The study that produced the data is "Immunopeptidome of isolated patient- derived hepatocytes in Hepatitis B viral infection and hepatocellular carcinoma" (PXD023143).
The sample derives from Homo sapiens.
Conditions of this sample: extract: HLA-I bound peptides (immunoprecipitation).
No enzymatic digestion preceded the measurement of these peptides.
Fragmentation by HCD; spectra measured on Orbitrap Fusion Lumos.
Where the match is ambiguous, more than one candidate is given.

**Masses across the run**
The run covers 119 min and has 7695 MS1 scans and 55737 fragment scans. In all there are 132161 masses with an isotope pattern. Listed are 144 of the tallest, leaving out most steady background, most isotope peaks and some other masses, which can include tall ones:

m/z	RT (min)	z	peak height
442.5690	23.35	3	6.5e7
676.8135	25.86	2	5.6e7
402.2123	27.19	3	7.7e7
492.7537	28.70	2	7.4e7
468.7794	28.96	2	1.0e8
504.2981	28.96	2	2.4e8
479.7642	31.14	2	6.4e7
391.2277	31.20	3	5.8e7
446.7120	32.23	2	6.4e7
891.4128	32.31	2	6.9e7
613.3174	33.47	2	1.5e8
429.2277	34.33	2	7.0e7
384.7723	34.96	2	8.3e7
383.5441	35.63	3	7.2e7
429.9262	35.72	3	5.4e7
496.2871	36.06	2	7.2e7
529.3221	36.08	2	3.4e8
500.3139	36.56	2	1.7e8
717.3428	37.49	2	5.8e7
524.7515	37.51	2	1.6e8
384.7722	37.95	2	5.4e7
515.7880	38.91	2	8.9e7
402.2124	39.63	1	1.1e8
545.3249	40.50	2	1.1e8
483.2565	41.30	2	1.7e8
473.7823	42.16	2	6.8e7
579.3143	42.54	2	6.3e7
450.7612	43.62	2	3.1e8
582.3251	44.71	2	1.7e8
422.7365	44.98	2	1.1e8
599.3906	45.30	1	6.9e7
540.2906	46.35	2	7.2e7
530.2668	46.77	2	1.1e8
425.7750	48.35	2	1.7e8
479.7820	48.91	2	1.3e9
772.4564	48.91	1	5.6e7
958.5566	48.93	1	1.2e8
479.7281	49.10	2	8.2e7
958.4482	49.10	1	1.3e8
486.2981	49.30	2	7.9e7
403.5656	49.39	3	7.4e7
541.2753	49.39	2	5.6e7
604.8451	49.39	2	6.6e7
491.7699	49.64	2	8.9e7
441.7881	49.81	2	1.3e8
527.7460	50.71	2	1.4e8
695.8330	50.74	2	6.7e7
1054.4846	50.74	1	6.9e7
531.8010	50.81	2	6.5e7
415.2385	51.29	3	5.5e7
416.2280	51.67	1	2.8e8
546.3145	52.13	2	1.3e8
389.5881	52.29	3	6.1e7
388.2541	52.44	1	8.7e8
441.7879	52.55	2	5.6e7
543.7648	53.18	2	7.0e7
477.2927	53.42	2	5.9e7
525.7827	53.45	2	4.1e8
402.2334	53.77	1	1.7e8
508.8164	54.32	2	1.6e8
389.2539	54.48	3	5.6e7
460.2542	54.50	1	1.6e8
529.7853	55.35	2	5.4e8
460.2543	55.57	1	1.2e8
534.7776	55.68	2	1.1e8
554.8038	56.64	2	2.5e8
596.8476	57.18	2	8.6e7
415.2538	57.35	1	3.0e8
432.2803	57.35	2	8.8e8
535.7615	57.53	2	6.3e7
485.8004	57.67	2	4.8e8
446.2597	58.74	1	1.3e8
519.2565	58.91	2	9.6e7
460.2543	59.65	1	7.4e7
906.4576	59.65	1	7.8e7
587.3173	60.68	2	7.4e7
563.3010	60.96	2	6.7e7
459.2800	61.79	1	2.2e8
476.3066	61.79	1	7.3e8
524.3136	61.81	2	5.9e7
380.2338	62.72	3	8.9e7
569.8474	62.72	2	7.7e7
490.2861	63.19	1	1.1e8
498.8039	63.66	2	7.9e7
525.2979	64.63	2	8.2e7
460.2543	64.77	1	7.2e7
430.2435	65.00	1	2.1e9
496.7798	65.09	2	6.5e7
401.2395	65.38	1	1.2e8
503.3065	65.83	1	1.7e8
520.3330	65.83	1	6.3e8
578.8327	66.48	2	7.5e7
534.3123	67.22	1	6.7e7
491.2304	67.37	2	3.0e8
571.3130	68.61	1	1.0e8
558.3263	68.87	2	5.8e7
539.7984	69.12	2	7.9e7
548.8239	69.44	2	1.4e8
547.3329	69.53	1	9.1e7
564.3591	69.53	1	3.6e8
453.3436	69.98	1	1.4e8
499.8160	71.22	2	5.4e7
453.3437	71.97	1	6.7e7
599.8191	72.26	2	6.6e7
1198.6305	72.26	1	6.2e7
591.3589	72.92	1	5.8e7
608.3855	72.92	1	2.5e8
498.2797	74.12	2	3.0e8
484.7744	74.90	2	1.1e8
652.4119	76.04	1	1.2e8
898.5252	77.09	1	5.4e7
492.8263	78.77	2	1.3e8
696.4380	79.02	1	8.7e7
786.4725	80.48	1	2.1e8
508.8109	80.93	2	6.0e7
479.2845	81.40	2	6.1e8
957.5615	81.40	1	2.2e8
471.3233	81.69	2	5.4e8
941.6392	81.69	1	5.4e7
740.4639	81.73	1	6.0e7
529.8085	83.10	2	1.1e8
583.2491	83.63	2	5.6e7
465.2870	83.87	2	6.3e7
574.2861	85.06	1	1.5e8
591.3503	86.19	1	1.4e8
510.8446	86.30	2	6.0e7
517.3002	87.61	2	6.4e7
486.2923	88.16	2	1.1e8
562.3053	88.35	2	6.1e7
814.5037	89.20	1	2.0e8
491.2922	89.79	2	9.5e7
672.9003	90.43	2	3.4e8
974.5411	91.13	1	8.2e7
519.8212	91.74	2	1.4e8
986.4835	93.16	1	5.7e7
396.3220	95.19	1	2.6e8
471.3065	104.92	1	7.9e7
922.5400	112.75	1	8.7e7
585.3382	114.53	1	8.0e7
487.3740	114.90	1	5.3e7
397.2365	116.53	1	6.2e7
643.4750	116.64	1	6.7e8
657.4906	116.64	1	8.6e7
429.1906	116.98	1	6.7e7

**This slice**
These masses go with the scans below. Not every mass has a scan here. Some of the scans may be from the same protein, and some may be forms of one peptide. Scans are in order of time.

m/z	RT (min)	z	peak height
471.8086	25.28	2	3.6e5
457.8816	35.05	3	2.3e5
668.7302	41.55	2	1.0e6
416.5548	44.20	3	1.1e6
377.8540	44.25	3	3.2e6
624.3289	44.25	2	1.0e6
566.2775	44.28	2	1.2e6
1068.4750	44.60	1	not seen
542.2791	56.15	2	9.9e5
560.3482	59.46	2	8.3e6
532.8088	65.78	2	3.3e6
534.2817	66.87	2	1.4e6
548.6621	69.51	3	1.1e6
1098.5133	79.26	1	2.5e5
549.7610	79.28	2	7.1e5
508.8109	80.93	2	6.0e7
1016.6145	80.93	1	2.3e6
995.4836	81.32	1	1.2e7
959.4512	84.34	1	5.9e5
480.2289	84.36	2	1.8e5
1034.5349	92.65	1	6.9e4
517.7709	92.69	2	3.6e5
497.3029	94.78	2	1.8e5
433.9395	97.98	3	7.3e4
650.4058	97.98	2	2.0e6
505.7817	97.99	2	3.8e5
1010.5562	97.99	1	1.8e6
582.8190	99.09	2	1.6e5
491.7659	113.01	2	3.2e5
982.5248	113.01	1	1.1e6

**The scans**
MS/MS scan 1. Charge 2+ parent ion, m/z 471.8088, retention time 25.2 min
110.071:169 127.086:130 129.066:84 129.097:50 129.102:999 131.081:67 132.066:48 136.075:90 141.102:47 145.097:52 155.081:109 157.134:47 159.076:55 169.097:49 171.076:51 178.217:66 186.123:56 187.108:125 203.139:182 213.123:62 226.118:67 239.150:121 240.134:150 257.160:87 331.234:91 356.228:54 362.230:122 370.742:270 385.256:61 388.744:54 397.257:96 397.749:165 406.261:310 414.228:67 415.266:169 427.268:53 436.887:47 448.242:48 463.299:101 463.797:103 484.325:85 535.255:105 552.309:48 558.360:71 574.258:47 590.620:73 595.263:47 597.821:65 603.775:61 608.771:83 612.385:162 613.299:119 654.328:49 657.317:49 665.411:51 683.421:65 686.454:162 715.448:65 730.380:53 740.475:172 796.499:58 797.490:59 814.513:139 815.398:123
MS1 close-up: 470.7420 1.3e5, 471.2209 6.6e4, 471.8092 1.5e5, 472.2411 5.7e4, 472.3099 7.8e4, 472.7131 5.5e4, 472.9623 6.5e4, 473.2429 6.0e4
Assignment: KQKGGLKAL
Match confidence: 0.99
Protein: Ras GTPase-activating-like protein IQGAP1 (IQGAP1, P46940)
Ion assignments:
406.261,b8++
370.742,b7++
203.139,y2+
740.475,b7+
397.749,b8-NH3++
686.454,y7+
612.385,b6+
240.134,b2-NH3+
814.513,y8+
362.230,b7-NH3++
239.150,b2-H2O+
463.797,precursor-NH3++ 13C
463.299,precursor-NH3++
397.257,b8-H2O++
331.234,y3+
257.160,b2+
558.360,y6+
385.256,b3+
797.490,y8-NH3+
356.228,int(KGGL)

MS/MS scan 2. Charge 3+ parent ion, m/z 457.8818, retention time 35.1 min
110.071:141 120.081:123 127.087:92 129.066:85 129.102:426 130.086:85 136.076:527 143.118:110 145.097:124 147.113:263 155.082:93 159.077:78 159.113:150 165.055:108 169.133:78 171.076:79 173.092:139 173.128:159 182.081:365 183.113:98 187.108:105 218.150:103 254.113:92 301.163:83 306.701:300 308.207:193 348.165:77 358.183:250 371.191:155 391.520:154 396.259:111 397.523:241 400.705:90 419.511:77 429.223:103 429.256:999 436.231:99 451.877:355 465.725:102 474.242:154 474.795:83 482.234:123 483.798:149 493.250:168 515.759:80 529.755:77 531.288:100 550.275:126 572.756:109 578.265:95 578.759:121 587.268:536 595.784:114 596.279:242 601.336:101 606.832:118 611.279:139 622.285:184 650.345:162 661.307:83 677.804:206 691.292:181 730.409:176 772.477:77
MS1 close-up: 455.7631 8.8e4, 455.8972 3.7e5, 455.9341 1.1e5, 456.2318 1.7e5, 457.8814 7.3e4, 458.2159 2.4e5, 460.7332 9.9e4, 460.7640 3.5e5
Assignment: QVRDEYRQDY
Match confidence: 0.90
Protein: Nuclear cap-binding protein subunit 2 (NCBP2, P52298)
Ion assignments:
587.268,b9-NH3++
136.076,immonium Y
182.081,y1+
451.877,precursor-H2O+++
622.285,y9++
474.242,b7++
611.279,b5-NH3+
482.234,b4-NH3+
595.784,b9++
572.756,y8++
465.725,b7-NH3++
529.755,b8-NH3++

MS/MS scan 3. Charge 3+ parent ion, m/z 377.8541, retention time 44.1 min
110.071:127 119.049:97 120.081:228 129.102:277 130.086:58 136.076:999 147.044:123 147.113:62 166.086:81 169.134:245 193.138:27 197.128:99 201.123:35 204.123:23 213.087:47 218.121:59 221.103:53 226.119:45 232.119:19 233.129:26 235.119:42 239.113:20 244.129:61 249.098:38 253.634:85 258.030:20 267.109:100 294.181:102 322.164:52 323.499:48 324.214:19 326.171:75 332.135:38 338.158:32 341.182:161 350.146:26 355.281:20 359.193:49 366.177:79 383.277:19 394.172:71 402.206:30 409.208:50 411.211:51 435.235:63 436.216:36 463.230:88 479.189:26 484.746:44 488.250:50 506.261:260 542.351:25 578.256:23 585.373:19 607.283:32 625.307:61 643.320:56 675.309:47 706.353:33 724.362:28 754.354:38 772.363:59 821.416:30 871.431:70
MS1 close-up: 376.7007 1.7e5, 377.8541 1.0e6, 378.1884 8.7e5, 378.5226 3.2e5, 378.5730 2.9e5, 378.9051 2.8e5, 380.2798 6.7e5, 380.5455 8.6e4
Assignment: YPVEHPDKF
Match confidence: 0.99
Protein: Transitional endoplasmic reticulum ATPase (VCP, P55072)
Ion assignments:
136.076,immonium Y
506.261,y4+
169.134,int(PV-CO)
120.081,immonium F
341.182,int(PDK)
110.071,immonium H
294.181,y2+
267.109,int(EH)
197.128,int(PV)
463.230,int(PVEH)
253.634,y4++
166.086,y1+
366.177,int(VEH)
326.171,int(PVE)
871.431,y7+
244.129,int(DK)
625.307,y5-H2O+
772.363,y6+
643.320,y5+
322.164,y5++
409.208,y3+
488.250,y4-H2O+
323.499,y8+++
675.309,int(PVEHPD)
213.087,int(PD)
484.746,y8++
235.119,int(HP)
249.098,int(EH-H2O)
754.354,y6-H2O+
436.216,y7++
479.189,int(EHPD)
350.146,int(HPD)
233.129,a2+
239.113,int(EH-CO)

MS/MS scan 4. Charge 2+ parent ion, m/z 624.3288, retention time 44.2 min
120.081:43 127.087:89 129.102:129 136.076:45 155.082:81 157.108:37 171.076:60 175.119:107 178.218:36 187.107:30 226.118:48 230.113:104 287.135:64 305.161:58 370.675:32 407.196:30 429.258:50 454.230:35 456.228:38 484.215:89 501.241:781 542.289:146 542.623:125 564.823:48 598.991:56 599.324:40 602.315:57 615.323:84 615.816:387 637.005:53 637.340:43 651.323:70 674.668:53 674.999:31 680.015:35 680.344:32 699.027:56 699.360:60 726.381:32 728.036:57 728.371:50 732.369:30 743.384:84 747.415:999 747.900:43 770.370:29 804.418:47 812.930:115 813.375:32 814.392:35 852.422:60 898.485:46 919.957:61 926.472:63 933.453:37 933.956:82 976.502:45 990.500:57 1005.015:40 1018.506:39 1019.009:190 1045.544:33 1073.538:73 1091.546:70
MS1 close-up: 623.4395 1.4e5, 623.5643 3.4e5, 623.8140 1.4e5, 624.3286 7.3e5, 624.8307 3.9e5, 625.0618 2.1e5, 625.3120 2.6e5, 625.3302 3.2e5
Assignment: RTQDPNTIFR
Match confidence: 0.99
Protein: Ras GTPase-activating protein 3 (RASA3, Q14644)
Ion assignments:
747.415,y6+
501.241,b4+
615.816,precursor-NH3++
175.119,y1+
230.113,int(TQ)
484.215,b4-NH3+
615.323,precursor-H2O++
1073.538,b9+
1091.546,y9+
926.472,b8+
305.161,y2-NH3+
990.500,y8+
120.081,immonium F
157.108,y1-H2O+
1045.544,a9+
407.196,b7++

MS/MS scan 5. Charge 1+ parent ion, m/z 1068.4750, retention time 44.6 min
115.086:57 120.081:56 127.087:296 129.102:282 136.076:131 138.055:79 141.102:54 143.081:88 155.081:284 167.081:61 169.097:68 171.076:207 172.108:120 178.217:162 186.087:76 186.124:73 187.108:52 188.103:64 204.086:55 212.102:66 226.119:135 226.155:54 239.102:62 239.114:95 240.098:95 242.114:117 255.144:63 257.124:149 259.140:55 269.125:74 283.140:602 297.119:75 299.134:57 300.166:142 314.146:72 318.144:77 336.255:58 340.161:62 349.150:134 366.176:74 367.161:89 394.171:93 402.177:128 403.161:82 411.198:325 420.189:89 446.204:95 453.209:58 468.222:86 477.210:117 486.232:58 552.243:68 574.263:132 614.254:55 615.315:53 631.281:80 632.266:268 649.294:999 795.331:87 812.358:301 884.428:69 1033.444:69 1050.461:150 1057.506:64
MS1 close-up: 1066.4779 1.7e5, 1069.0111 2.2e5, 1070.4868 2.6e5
Assignment: QQYPGQQGY
Match confidence: 0.99
Protein: Protein SSXT (SS18, Q15532)
Ion assignments:
649.294,y6+
283.140,int(PGQ)
411.198,int(PGQQ)
812.358,y7+
632.266,y6-NH3+
1050.461,precursor-H2O+
257.124,b2+
349.150,y3-H2O+
574.263,b5+
136.076,immonium Y
477.210,y4-H2O+
446.204,int(QYPG)
420.189,b3+
367.161,y3+
795.331,y7-NH3+
468.222,int(PGQQG)
318.144,int(YPG)
314.146,int(GQQ)
552.243,y5+
239.102,y2+

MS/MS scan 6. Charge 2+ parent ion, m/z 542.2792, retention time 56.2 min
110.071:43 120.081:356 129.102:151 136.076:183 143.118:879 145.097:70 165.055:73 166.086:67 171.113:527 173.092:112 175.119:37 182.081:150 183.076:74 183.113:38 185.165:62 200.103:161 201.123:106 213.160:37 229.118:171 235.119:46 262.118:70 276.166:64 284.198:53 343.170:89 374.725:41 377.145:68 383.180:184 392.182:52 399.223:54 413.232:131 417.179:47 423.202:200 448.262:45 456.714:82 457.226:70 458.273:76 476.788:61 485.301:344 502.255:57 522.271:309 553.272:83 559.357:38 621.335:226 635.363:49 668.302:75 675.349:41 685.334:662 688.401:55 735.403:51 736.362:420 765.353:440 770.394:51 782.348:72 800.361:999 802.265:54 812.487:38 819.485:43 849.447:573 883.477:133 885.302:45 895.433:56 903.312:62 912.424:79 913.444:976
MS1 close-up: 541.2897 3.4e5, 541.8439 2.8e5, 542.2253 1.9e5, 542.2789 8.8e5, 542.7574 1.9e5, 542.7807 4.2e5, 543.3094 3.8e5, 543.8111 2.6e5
Assignment: AVLDYVM(+15.99)TR
Match confidence: 0.99
Protein: Protein ABHD13 (ABHD13, Q7L211)
Ion assignments:
800.361,y6+
913.444,y7+
143.118,a2+
685.334,y5+
849.447,y7-CH4SO+
171.113,b2+
736.362,y6-CH4SO+
522.271,y4+
621.335,y5-CH4SO+
423.202,y3+
136.076,immonium Y
229.118,int(LD)
201.123,int(LD-CO)
343.170,y5++
458.273,y4-CH4SO+
668.302,y5-NH3+
782.348,y6-H2O+
457.226,y7++
276.166,y2+
185.165,int(VL-CO)
895.433,y7-H2O+
399.223,b4+
284.198,b3+
392.182,int(LDY)
175.119,y1+
213.160,int(VL)

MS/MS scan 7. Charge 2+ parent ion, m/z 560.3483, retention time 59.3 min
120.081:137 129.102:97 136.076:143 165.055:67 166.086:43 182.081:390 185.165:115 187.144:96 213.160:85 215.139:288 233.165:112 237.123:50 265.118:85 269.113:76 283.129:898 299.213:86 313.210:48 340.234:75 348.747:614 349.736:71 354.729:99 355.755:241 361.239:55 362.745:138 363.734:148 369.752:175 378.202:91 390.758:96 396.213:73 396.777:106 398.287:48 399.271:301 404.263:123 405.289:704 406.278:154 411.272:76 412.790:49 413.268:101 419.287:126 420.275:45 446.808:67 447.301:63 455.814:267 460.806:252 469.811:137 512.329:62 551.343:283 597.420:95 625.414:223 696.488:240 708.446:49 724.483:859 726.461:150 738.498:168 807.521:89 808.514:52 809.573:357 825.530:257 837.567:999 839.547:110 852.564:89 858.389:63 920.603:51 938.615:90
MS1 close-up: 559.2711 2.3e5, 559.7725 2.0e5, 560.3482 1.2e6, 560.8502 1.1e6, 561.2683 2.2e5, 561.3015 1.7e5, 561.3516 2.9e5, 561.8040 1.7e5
Assignment: RLKNLVLTY
Match confidence: 0.99
Protein: Guanylate-binding protein 5 (GBP5, Q96PP8)
Ion assignments:
837.567,b7+
283.129,y2+
724.483,b6+
182.081,y1+
809.573,a7+
215.139,int(LT)
551.343,precursor-H2O++
460.806,b8-H2O++
696.488,a6+
625.414,b5+
136.076,immonium Y
362.745,b6++
469.811,b8++
419.287,b7++
185.165,int(LV-CO)
187.144,int(LT-CO)
597.420,a5+
378.202,y3-H2O+
938.615,b8+
213.160,int(LV)
265.118,y2-H2O+
396.213,y3+
512.329,b4+
920.603,b8-H2O+
313.210,b5++
398.287,b3+

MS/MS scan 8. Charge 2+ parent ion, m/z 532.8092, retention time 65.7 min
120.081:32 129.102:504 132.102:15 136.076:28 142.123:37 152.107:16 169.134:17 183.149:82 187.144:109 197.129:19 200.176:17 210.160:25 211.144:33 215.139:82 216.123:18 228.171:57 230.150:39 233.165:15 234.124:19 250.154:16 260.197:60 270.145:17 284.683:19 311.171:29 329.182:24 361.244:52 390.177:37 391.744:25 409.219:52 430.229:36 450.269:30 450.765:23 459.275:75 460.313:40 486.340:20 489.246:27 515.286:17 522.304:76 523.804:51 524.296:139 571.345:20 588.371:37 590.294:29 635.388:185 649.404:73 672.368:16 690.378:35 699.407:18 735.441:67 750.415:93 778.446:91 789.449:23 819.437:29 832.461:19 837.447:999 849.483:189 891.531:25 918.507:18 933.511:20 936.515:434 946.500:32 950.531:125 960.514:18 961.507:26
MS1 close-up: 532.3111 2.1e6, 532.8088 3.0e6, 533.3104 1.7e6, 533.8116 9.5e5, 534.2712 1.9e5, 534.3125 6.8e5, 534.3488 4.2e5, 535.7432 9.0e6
Assignment: KVSDLISRF
Match confidence: 0.99
Protein: FYVE, RhoGEF and PH domain-containing protein 4 (FGD4, Q96M96)
Ion assignments:
837.447,y7+
936.515,y8+
635.388,y5+
524.296,precursor-NH3++
750.415,y6+
522.304,y4+
228.171,b2+
409.219,y3+
523.804,precursor-H2O++
430.229,b4+
211.144,b2-NH3+
120.081,immonium F
450.269,b8++
819.437,y7-H2O+
210.160,b2-H2O+
918.507,y8-H2O+
200.176,a2+
Probably co-isolated: LTNFQVTKL, 2+, precursor 532.31. Ions: y1+ 132.102, b2+ 215.139, y2+ 260.197, b3+ 329.182, y3+ 361.244, y4+ 460.313, y5+ 588.371, y6+ 735.441, y7+ 849.483, y8+ 950.531

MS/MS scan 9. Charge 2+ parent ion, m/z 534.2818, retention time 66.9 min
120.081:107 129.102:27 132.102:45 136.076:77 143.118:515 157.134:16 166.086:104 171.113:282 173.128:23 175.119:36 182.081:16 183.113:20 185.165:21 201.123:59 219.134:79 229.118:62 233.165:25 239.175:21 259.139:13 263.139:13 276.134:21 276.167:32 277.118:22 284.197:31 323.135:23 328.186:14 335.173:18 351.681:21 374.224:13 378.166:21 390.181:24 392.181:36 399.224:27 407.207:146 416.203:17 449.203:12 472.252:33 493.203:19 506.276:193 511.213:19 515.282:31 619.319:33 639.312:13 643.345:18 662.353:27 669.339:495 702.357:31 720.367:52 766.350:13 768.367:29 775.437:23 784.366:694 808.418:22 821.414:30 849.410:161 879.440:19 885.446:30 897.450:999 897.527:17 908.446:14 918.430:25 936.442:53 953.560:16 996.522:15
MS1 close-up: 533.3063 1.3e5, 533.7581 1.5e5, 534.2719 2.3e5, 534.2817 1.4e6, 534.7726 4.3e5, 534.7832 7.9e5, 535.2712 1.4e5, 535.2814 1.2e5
Against scan 6, the neutral mass is about 15.99 Da lighter. The peaks in common include that scan's b2+, b3+, b4+, y1+ and y2+. Shifted by that mass, divided by the ion's charge: that scan's y3+ to 407.207, y4+ to 506.276, y5+ to 669.339, y5++ to 335.173, y6+ to 784.366.
Assignment: AVLDYVMTR
Match confidence: 0.99
Protein: Protein ABHD13 (ABHD13, Q7L211)
Ion assignments:
897.450,y7+
784.366,y6+
143.118,a2+
669.339,y5+
171.113,b2+
506.276,y4+
407.207,y3+
136.076,immonium Y
229.118,int(LD)
201.123,int(LD-CO)
175.119,y1+
392.181,int(LDY)
276.167,y2+
284.197,b3+
399.224,b4+
390.181,y3-NH3+
378.166,int(DYV)
879.440,y7-H2O+
335.173,y5++
643.345,b6-H2O+
996.522,y8+
328.186,int(VLD)
263.139,int(YV)
766.350,y6-H2O+
259.139,y2-NH3+

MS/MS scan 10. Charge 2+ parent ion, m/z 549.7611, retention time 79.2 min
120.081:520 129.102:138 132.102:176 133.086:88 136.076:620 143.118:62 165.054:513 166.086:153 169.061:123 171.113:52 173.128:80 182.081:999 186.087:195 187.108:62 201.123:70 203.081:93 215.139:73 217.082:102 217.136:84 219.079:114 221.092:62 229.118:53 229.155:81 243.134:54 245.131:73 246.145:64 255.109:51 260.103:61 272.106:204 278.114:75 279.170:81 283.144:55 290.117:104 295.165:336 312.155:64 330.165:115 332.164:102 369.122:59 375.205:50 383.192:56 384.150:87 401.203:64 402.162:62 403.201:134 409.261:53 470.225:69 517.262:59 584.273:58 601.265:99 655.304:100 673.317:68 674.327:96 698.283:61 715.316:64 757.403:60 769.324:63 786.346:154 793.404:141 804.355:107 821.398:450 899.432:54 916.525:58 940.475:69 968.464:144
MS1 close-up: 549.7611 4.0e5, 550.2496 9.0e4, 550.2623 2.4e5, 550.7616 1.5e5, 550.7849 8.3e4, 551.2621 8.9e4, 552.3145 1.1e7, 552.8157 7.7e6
Assignment: GQSEIASMLY
Match confidence: 0.99
Protein: KN motif and ankyrin repeat domain-containing protein 2 (KANK2, Q63ZY3)
Ion assignments:
182.081,y1+
136.076,immonium Y
295.165,y2+
272.106,int(ASM-H2O)
186.087,b2+
786.346,b8-H2O+
403.201,int(IASM)
169.061,b2-NH3+
330.165,int(SEI)
804.355,b8+
290.117,int(ASM)
332.164,int(SML)
655.304,b7-H2O+
384.150,b4-H2O+
673.317,b7+
312.155,int(SEI-H2O)
401.203,int(SEIA)
402.162,b4+
584.273,y5+
899.432,b9-H2O+
255.109,b3-H2O+

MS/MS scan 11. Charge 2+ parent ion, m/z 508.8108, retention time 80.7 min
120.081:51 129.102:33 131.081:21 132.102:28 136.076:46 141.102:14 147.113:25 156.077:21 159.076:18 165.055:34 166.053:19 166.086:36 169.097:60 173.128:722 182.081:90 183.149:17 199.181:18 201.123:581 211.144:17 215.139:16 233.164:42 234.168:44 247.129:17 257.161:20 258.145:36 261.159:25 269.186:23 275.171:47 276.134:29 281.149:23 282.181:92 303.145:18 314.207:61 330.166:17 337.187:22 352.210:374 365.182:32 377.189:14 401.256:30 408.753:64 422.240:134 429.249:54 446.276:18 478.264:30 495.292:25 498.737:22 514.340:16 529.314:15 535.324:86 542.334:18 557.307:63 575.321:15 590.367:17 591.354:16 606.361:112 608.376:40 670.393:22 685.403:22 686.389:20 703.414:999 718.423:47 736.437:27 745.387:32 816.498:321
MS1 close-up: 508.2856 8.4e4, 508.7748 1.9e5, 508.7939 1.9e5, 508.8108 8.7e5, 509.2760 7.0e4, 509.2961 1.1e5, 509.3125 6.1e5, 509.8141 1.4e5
Assignment: SILPAIFQK
Match confidence: 0.99
Protein: Transmembrane protein 41B (TMEM41B, Q5BJD5)
Ion assignments:
703.414,y6+
173.128,a2+
201.123,b2+
352.210,y6++
816.498,y7+
422.240,y3+
606.361,y5+
282.181,int(LPA)
535.324,y4+
408.753,y7++
557.307,int(PAIFQ)
314.207,b3+
169.097,int(PA)
429.249,int(PAIF)
120.081,immonium F
275.171,y2+
233.164,int(IF-CO)
258.145,y2-NH3+
129.102,y1-H2O+
276.134,int(FQ)
147.113,y1+
261.159,int(IF)
686.389,y6-NH3+
257.161,y2-H2O+
211.144,int(LP)
183.149,int(LP-CO)
141.102,int(PA-CO)

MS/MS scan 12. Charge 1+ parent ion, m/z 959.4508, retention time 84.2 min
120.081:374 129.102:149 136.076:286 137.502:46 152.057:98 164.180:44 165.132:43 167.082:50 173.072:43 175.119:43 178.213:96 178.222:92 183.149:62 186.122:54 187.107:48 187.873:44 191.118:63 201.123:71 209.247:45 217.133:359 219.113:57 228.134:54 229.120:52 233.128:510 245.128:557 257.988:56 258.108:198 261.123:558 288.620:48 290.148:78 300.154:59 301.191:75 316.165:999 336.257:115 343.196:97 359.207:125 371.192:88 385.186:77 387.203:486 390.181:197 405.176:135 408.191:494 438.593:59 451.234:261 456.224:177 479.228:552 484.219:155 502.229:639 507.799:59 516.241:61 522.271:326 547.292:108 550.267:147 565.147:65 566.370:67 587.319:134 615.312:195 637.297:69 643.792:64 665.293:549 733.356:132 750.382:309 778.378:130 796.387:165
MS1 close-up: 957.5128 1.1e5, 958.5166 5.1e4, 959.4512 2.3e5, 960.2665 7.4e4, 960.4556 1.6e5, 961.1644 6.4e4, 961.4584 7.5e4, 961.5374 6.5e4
Assignment: YPFAADLY
Match confidence: 0.99
Protein: Ras GTPase-activating-like protein IQGAP1 (IQGAP1, P46940)
Ion assignments:
316.165,int(PFA)
502.229,int(PFAAD)
261.123,b2+
479.228,b4+
665.293,b6+
233.128,a2+
408.191,b3+
387.203,int(PFAA)
120.081,immonium F
522.271,a5+
750.382,a7+
136.076,immonium Y
451.234,a4+
258.108,int(AAD)
615.312,int(PFAADL)
796.387,y7+
550.267,b5+
405.176,int(FAAD)
778.378,b7+
371.192,int(AADL)
290.148,int(FAA)
637.297,a6+
300.154,int(ADL)

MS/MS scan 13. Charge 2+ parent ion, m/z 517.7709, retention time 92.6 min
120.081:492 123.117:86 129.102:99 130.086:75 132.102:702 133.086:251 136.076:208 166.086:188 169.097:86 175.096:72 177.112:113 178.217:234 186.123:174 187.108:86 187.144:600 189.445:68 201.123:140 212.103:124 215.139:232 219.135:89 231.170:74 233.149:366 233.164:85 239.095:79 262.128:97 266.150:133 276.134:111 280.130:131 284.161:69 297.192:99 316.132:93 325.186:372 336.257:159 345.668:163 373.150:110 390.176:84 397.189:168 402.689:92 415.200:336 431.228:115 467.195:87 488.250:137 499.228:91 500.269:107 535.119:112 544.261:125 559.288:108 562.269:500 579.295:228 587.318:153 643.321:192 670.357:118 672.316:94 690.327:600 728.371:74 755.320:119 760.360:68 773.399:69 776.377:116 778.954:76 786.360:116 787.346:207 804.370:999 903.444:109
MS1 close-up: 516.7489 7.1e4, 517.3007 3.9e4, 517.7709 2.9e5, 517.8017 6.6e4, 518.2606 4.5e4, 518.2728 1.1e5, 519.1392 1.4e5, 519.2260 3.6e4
Assignment: MPSVFQNVL
Match confidence: 0.90
Close rivals: PMSVFQNVL (prob. 0.05)
The peaks leave doubt about the order of one residue pair.
Protein: Zinc finger protein 217 (ZNF217, O75362)
Ion assignments for the first candidate:
804.370,b7+
132.102,y1+
690.327,b6+
562.269,b5+
120.081,immonium F
415.200,b4+
787.346,b7-NH3+
397.189,b4-H2O+
266.150,int(PSV-H2O)
544.261,b5-H2O+
786.360,b7-H2O+
776.377,a7+
431.228,int(PSVF)
903.444,b8+
559.288,int(PSVFQ)
672.316,b6-H2O+
316.132,b3+
390.176,int(FQN)
231.170,y2+
284.161,int(PSV)

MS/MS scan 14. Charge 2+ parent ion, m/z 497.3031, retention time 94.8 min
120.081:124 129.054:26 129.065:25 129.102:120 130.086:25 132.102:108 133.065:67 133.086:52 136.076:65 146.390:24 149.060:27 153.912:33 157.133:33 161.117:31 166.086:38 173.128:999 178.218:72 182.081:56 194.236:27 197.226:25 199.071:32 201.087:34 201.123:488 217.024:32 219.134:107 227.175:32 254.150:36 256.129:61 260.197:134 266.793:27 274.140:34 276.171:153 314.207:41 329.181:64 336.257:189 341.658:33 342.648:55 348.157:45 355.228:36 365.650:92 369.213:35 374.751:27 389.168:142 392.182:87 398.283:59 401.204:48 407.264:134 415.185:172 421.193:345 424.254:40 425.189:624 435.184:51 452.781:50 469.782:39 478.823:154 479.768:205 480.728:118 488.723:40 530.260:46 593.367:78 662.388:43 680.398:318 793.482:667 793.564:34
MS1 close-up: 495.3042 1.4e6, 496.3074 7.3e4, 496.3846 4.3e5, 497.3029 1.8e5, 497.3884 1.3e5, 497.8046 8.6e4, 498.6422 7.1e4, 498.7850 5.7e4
Assignment: SLLSSVFKL
Match confidence: 0.99
Protein: Uncharacterized aarF domain-containing protein kinase 2 (ADCK2, Q7Z695)
Ion assignments:
173.128,a2+
793.482,y7+
201.123,b2+
680.398,y6+
276.171,int(FK)
260.197,y2+
407.264,y3+
120.081,immonium F
132.102,y1+
593.367,y5+
256.129,int(SSV-H2O)
662.388,y6-H2O+
314.207,b3+
274.140,int(SSV)
227.175,int(LL)

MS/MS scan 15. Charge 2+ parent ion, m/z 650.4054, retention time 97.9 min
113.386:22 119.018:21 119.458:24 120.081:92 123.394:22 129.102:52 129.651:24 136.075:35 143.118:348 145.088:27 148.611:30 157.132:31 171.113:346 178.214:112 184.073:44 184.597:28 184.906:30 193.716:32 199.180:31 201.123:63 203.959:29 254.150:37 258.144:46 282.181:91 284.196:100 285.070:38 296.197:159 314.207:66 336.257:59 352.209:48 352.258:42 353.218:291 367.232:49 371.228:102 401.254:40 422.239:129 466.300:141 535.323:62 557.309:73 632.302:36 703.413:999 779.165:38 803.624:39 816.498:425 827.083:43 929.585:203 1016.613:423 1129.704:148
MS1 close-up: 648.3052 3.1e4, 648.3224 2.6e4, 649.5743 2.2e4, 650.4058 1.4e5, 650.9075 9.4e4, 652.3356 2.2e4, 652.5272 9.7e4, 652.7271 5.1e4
Against scan 11, the neutral mass is about 283.19 Da heavier. Shared peaks include scan 11's y3+, y4+, y6+, y6++ and y7+.
Assignment: AVLSILPAIFQK
Match confidence: 0.99
Protein: Transmembrane protein 41B (TMEM41B, Q5BJD5)
Ion assignments:
703.413,y6+
816.498,y7+
1016.613,y9+
143.118,a2+
171.113,b2+
353.218,b4-H2O+
929.585,y8+
296.197,int(LSI-H2O)
1129.704,y10+
466.300,b5-H2O+
422.239,y3+
371.228,b4+
284.196,b3+
120.081,immonium F
282.181,int(LPA)
557.309,int(PAIFQ)
314.207,int(LSI)
201.123,int(LS)
535.323,y4+
129.102,y1-H2O+
352.209,y6++
258.144,y2-NH3+

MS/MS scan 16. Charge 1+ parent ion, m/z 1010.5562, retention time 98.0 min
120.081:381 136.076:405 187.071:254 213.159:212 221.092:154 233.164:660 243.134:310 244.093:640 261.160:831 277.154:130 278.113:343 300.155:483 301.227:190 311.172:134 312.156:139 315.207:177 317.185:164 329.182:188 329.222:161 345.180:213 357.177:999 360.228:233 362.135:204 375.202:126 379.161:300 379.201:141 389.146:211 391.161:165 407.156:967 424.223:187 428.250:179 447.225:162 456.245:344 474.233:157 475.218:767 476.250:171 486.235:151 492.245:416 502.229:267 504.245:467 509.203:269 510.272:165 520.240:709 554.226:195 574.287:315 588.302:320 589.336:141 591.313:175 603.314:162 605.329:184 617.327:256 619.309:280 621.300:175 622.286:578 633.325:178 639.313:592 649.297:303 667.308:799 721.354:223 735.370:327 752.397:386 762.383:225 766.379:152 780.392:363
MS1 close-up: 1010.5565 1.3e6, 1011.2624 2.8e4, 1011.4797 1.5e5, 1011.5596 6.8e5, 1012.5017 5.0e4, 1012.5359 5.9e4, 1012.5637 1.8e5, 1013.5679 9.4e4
Assignment: FLYGGELVL
Match confidence: 0.90
Protein: Kelch-like protein 36 (KLHL36, Q8N4N3)
Ion assignments:
357.177,int(GGEL)
407.156,int(YGGE)
261.160,b2+
667.308,b6+
233.164,a2+
244.093,int(GGE)
639.313,a6+
300.155,int(GEL)
136.076,immonium Y
752.397,a7+
120.081,immonium F
780.392,b7+
278.113,int(YGG)
649.297,b6-H2O+
762.383,b7-H2O+
213.159,y2-H2O+
424.223,b3+

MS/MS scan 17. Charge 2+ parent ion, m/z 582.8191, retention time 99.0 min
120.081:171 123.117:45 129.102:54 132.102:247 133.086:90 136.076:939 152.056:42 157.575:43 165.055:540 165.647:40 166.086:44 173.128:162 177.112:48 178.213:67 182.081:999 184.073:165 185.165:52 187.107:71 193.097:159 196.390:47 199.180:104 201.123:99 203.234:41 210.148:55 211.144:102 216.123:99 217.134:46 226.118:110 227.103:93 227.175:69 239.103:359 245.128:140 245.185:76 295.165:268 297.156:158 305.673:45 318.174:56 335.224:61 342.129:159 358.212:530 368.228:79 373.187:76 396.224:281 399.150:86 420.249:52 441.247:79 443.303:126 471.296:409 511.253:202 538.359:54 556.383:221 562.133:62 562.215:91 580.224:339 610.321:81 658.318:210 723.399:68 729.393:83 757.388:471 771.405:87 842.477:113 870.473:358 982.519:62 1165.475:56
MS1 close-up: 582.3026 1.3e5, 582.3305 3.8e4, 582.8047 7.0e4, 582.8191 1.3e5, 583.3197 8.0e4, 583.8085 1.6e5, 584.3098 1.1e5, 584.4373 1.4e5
Assignment: FPQAVDVLLY
Match confidence: 0.99
Protein: DENN domain-containing protein 3 (DENND3, A2RUS2)
Ion assignments:
182.081,y1+
136.076,immonium Y
757.388,b7+
870.473,b8+
396.224,int(PQAV)
295.165,y2+
658.318,b6+
511.253,int(PQAVD)
120.081,immonium F
297.156,int(PQA)
245.128,b2+
842.477,a8+
729.393,a7+
610.321,int(PQAVDV)
373.187,b3+
217.134,a2+
Probably co-isolated: LPFLLPEDGY, 2+, precursor 582.30. Ions: b2+ 211.144, y2+ 239.103, b3+ 358.212, b4+ 471.296, y5+ 580.224, b9+ 982.519

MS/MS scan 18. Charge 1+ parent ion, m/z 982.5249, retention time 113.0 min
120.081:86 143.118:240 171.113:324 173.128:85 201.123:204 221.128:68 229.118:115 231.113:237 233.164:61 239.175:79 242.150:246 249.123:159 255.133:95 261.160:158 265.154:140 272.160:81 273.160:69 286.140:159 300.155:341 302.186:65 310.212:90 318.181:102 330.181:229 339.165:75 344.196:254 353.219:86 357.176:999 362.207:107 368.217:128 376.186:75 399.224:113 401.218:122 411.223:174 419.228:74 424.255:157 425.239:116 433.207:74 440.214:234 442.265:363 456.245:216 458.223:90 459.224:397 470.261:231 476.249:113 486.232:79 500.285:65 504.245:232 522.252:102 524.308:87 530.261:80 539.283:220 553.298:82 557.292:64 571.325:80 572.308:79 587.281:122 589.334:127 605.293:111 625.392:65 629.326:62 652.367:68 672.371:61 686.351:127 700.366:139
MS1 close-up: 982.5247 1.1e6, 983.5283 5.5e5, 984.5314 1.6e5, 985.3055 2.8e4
Assignment: GLADIFTVF
Match confidence: 0.99
Protein: Very long-chain specific acyl-CoA dehydrogenase, mitochondrial (ACADVL, P49748)
Ion assignments:
357.176,b4+
442.265,a5+
300.155,int(LAD)
171.113,b2+
344.196,int(IFT-H2O)
242.150,b3+
143.118,a2+
470.261,b5+
265.154,y2+
700.366,b7-H2O+
362.207,int(IFT)
120.081,immonium F
339.165,b4-H2O+
376.186,int(DIF)

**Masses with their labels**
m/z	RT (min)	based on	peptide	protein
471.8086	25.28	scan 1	KQKGGLKAL	IQGAP1
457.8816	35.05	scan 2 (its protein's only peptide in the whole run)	QVRDEYRQDY	NCBP2 (rests on one peptide)
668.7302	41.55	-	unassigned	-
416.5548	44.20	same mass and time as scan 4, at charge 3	RTQDPNTIFR	RASA3
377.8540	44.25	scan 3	YPVEHPDKF	VCP
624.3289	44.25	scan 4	RTQDPNTIFR	RASA3
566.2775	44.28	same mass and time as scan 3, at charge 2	YPVEHPDKF	VCP
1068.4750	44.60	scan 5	QQYPGQQGY	SS18
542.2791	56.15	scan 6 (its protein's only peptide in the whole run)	AVLDYVM(+15.99)TR	ABHD13 (rests on one peptide)
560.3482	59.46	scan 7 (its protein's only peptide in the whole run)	RLKNLVLTY	GBP5 (rests on one peptide)
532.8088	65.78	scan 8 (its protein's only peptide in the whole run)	KVSDLISRF	FGD4 (rests on one peptide)
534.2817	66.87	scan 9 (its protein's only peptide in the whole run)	AVLDYVMTR	ABHD13 (rests on one peptide)
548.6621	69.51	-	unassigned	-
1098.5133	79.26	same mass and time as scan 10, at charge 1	GQSEIASMLY	KANK2
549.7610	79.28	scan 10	GQSEIASMLY	KANK2
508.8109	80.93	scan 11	SILPAIFQK	TMEM41B
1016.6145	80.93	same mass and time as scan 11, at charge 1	SILPAIFQK	TMEM41B
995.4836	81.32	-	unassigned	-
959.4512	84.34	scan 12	YPFAADLY	IQGAP1
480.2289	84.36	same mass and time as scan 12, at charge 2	YPFAADLY	IQGAP1
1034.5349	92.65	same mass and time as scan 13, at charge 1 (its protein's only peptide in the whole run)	MPSVFQNVL	ZNF217 (rests on one peptide)
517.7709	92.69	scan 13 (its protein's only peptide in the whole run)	MPSVFQNVL	ZNF217 (rests on one peptide)
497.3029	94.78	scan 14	SLLSSVFKL	ADCK2
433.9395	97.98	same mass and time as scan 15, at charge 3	AVLSILPAIFQK	TMEM41B
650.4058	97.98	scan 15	AVLSILPAIFQK	TMEM41B
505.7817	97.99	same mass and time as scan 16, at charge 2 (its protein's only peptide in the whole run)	FLYGGELVL	KLHL36 (rests on one peptide)
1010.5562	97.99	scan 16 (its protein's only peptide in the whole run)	FLYGGELVL	KLHL36 (rests on one peptide)
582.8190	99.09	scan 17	FPQAVDVLLY	DENND3
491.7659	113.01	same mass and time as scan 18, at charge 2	GLADIFTVF	ACADVL
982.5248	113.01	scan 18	GLADIFTVF	ACADVL

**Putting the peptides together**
- Scans 1 and 12: 2 peptides of Ras GTPase-activating-like protein IQGAP1 (IQGAP1, P46940). These scans cover residues 422-429 and 953-961 of its 1657 residues.
- Scans 11 and 15: 2 peptides of Transmembrane protein 41B (TMEM41B, Q5BJD5). These scans cover residues 273-284 of its 291 residues.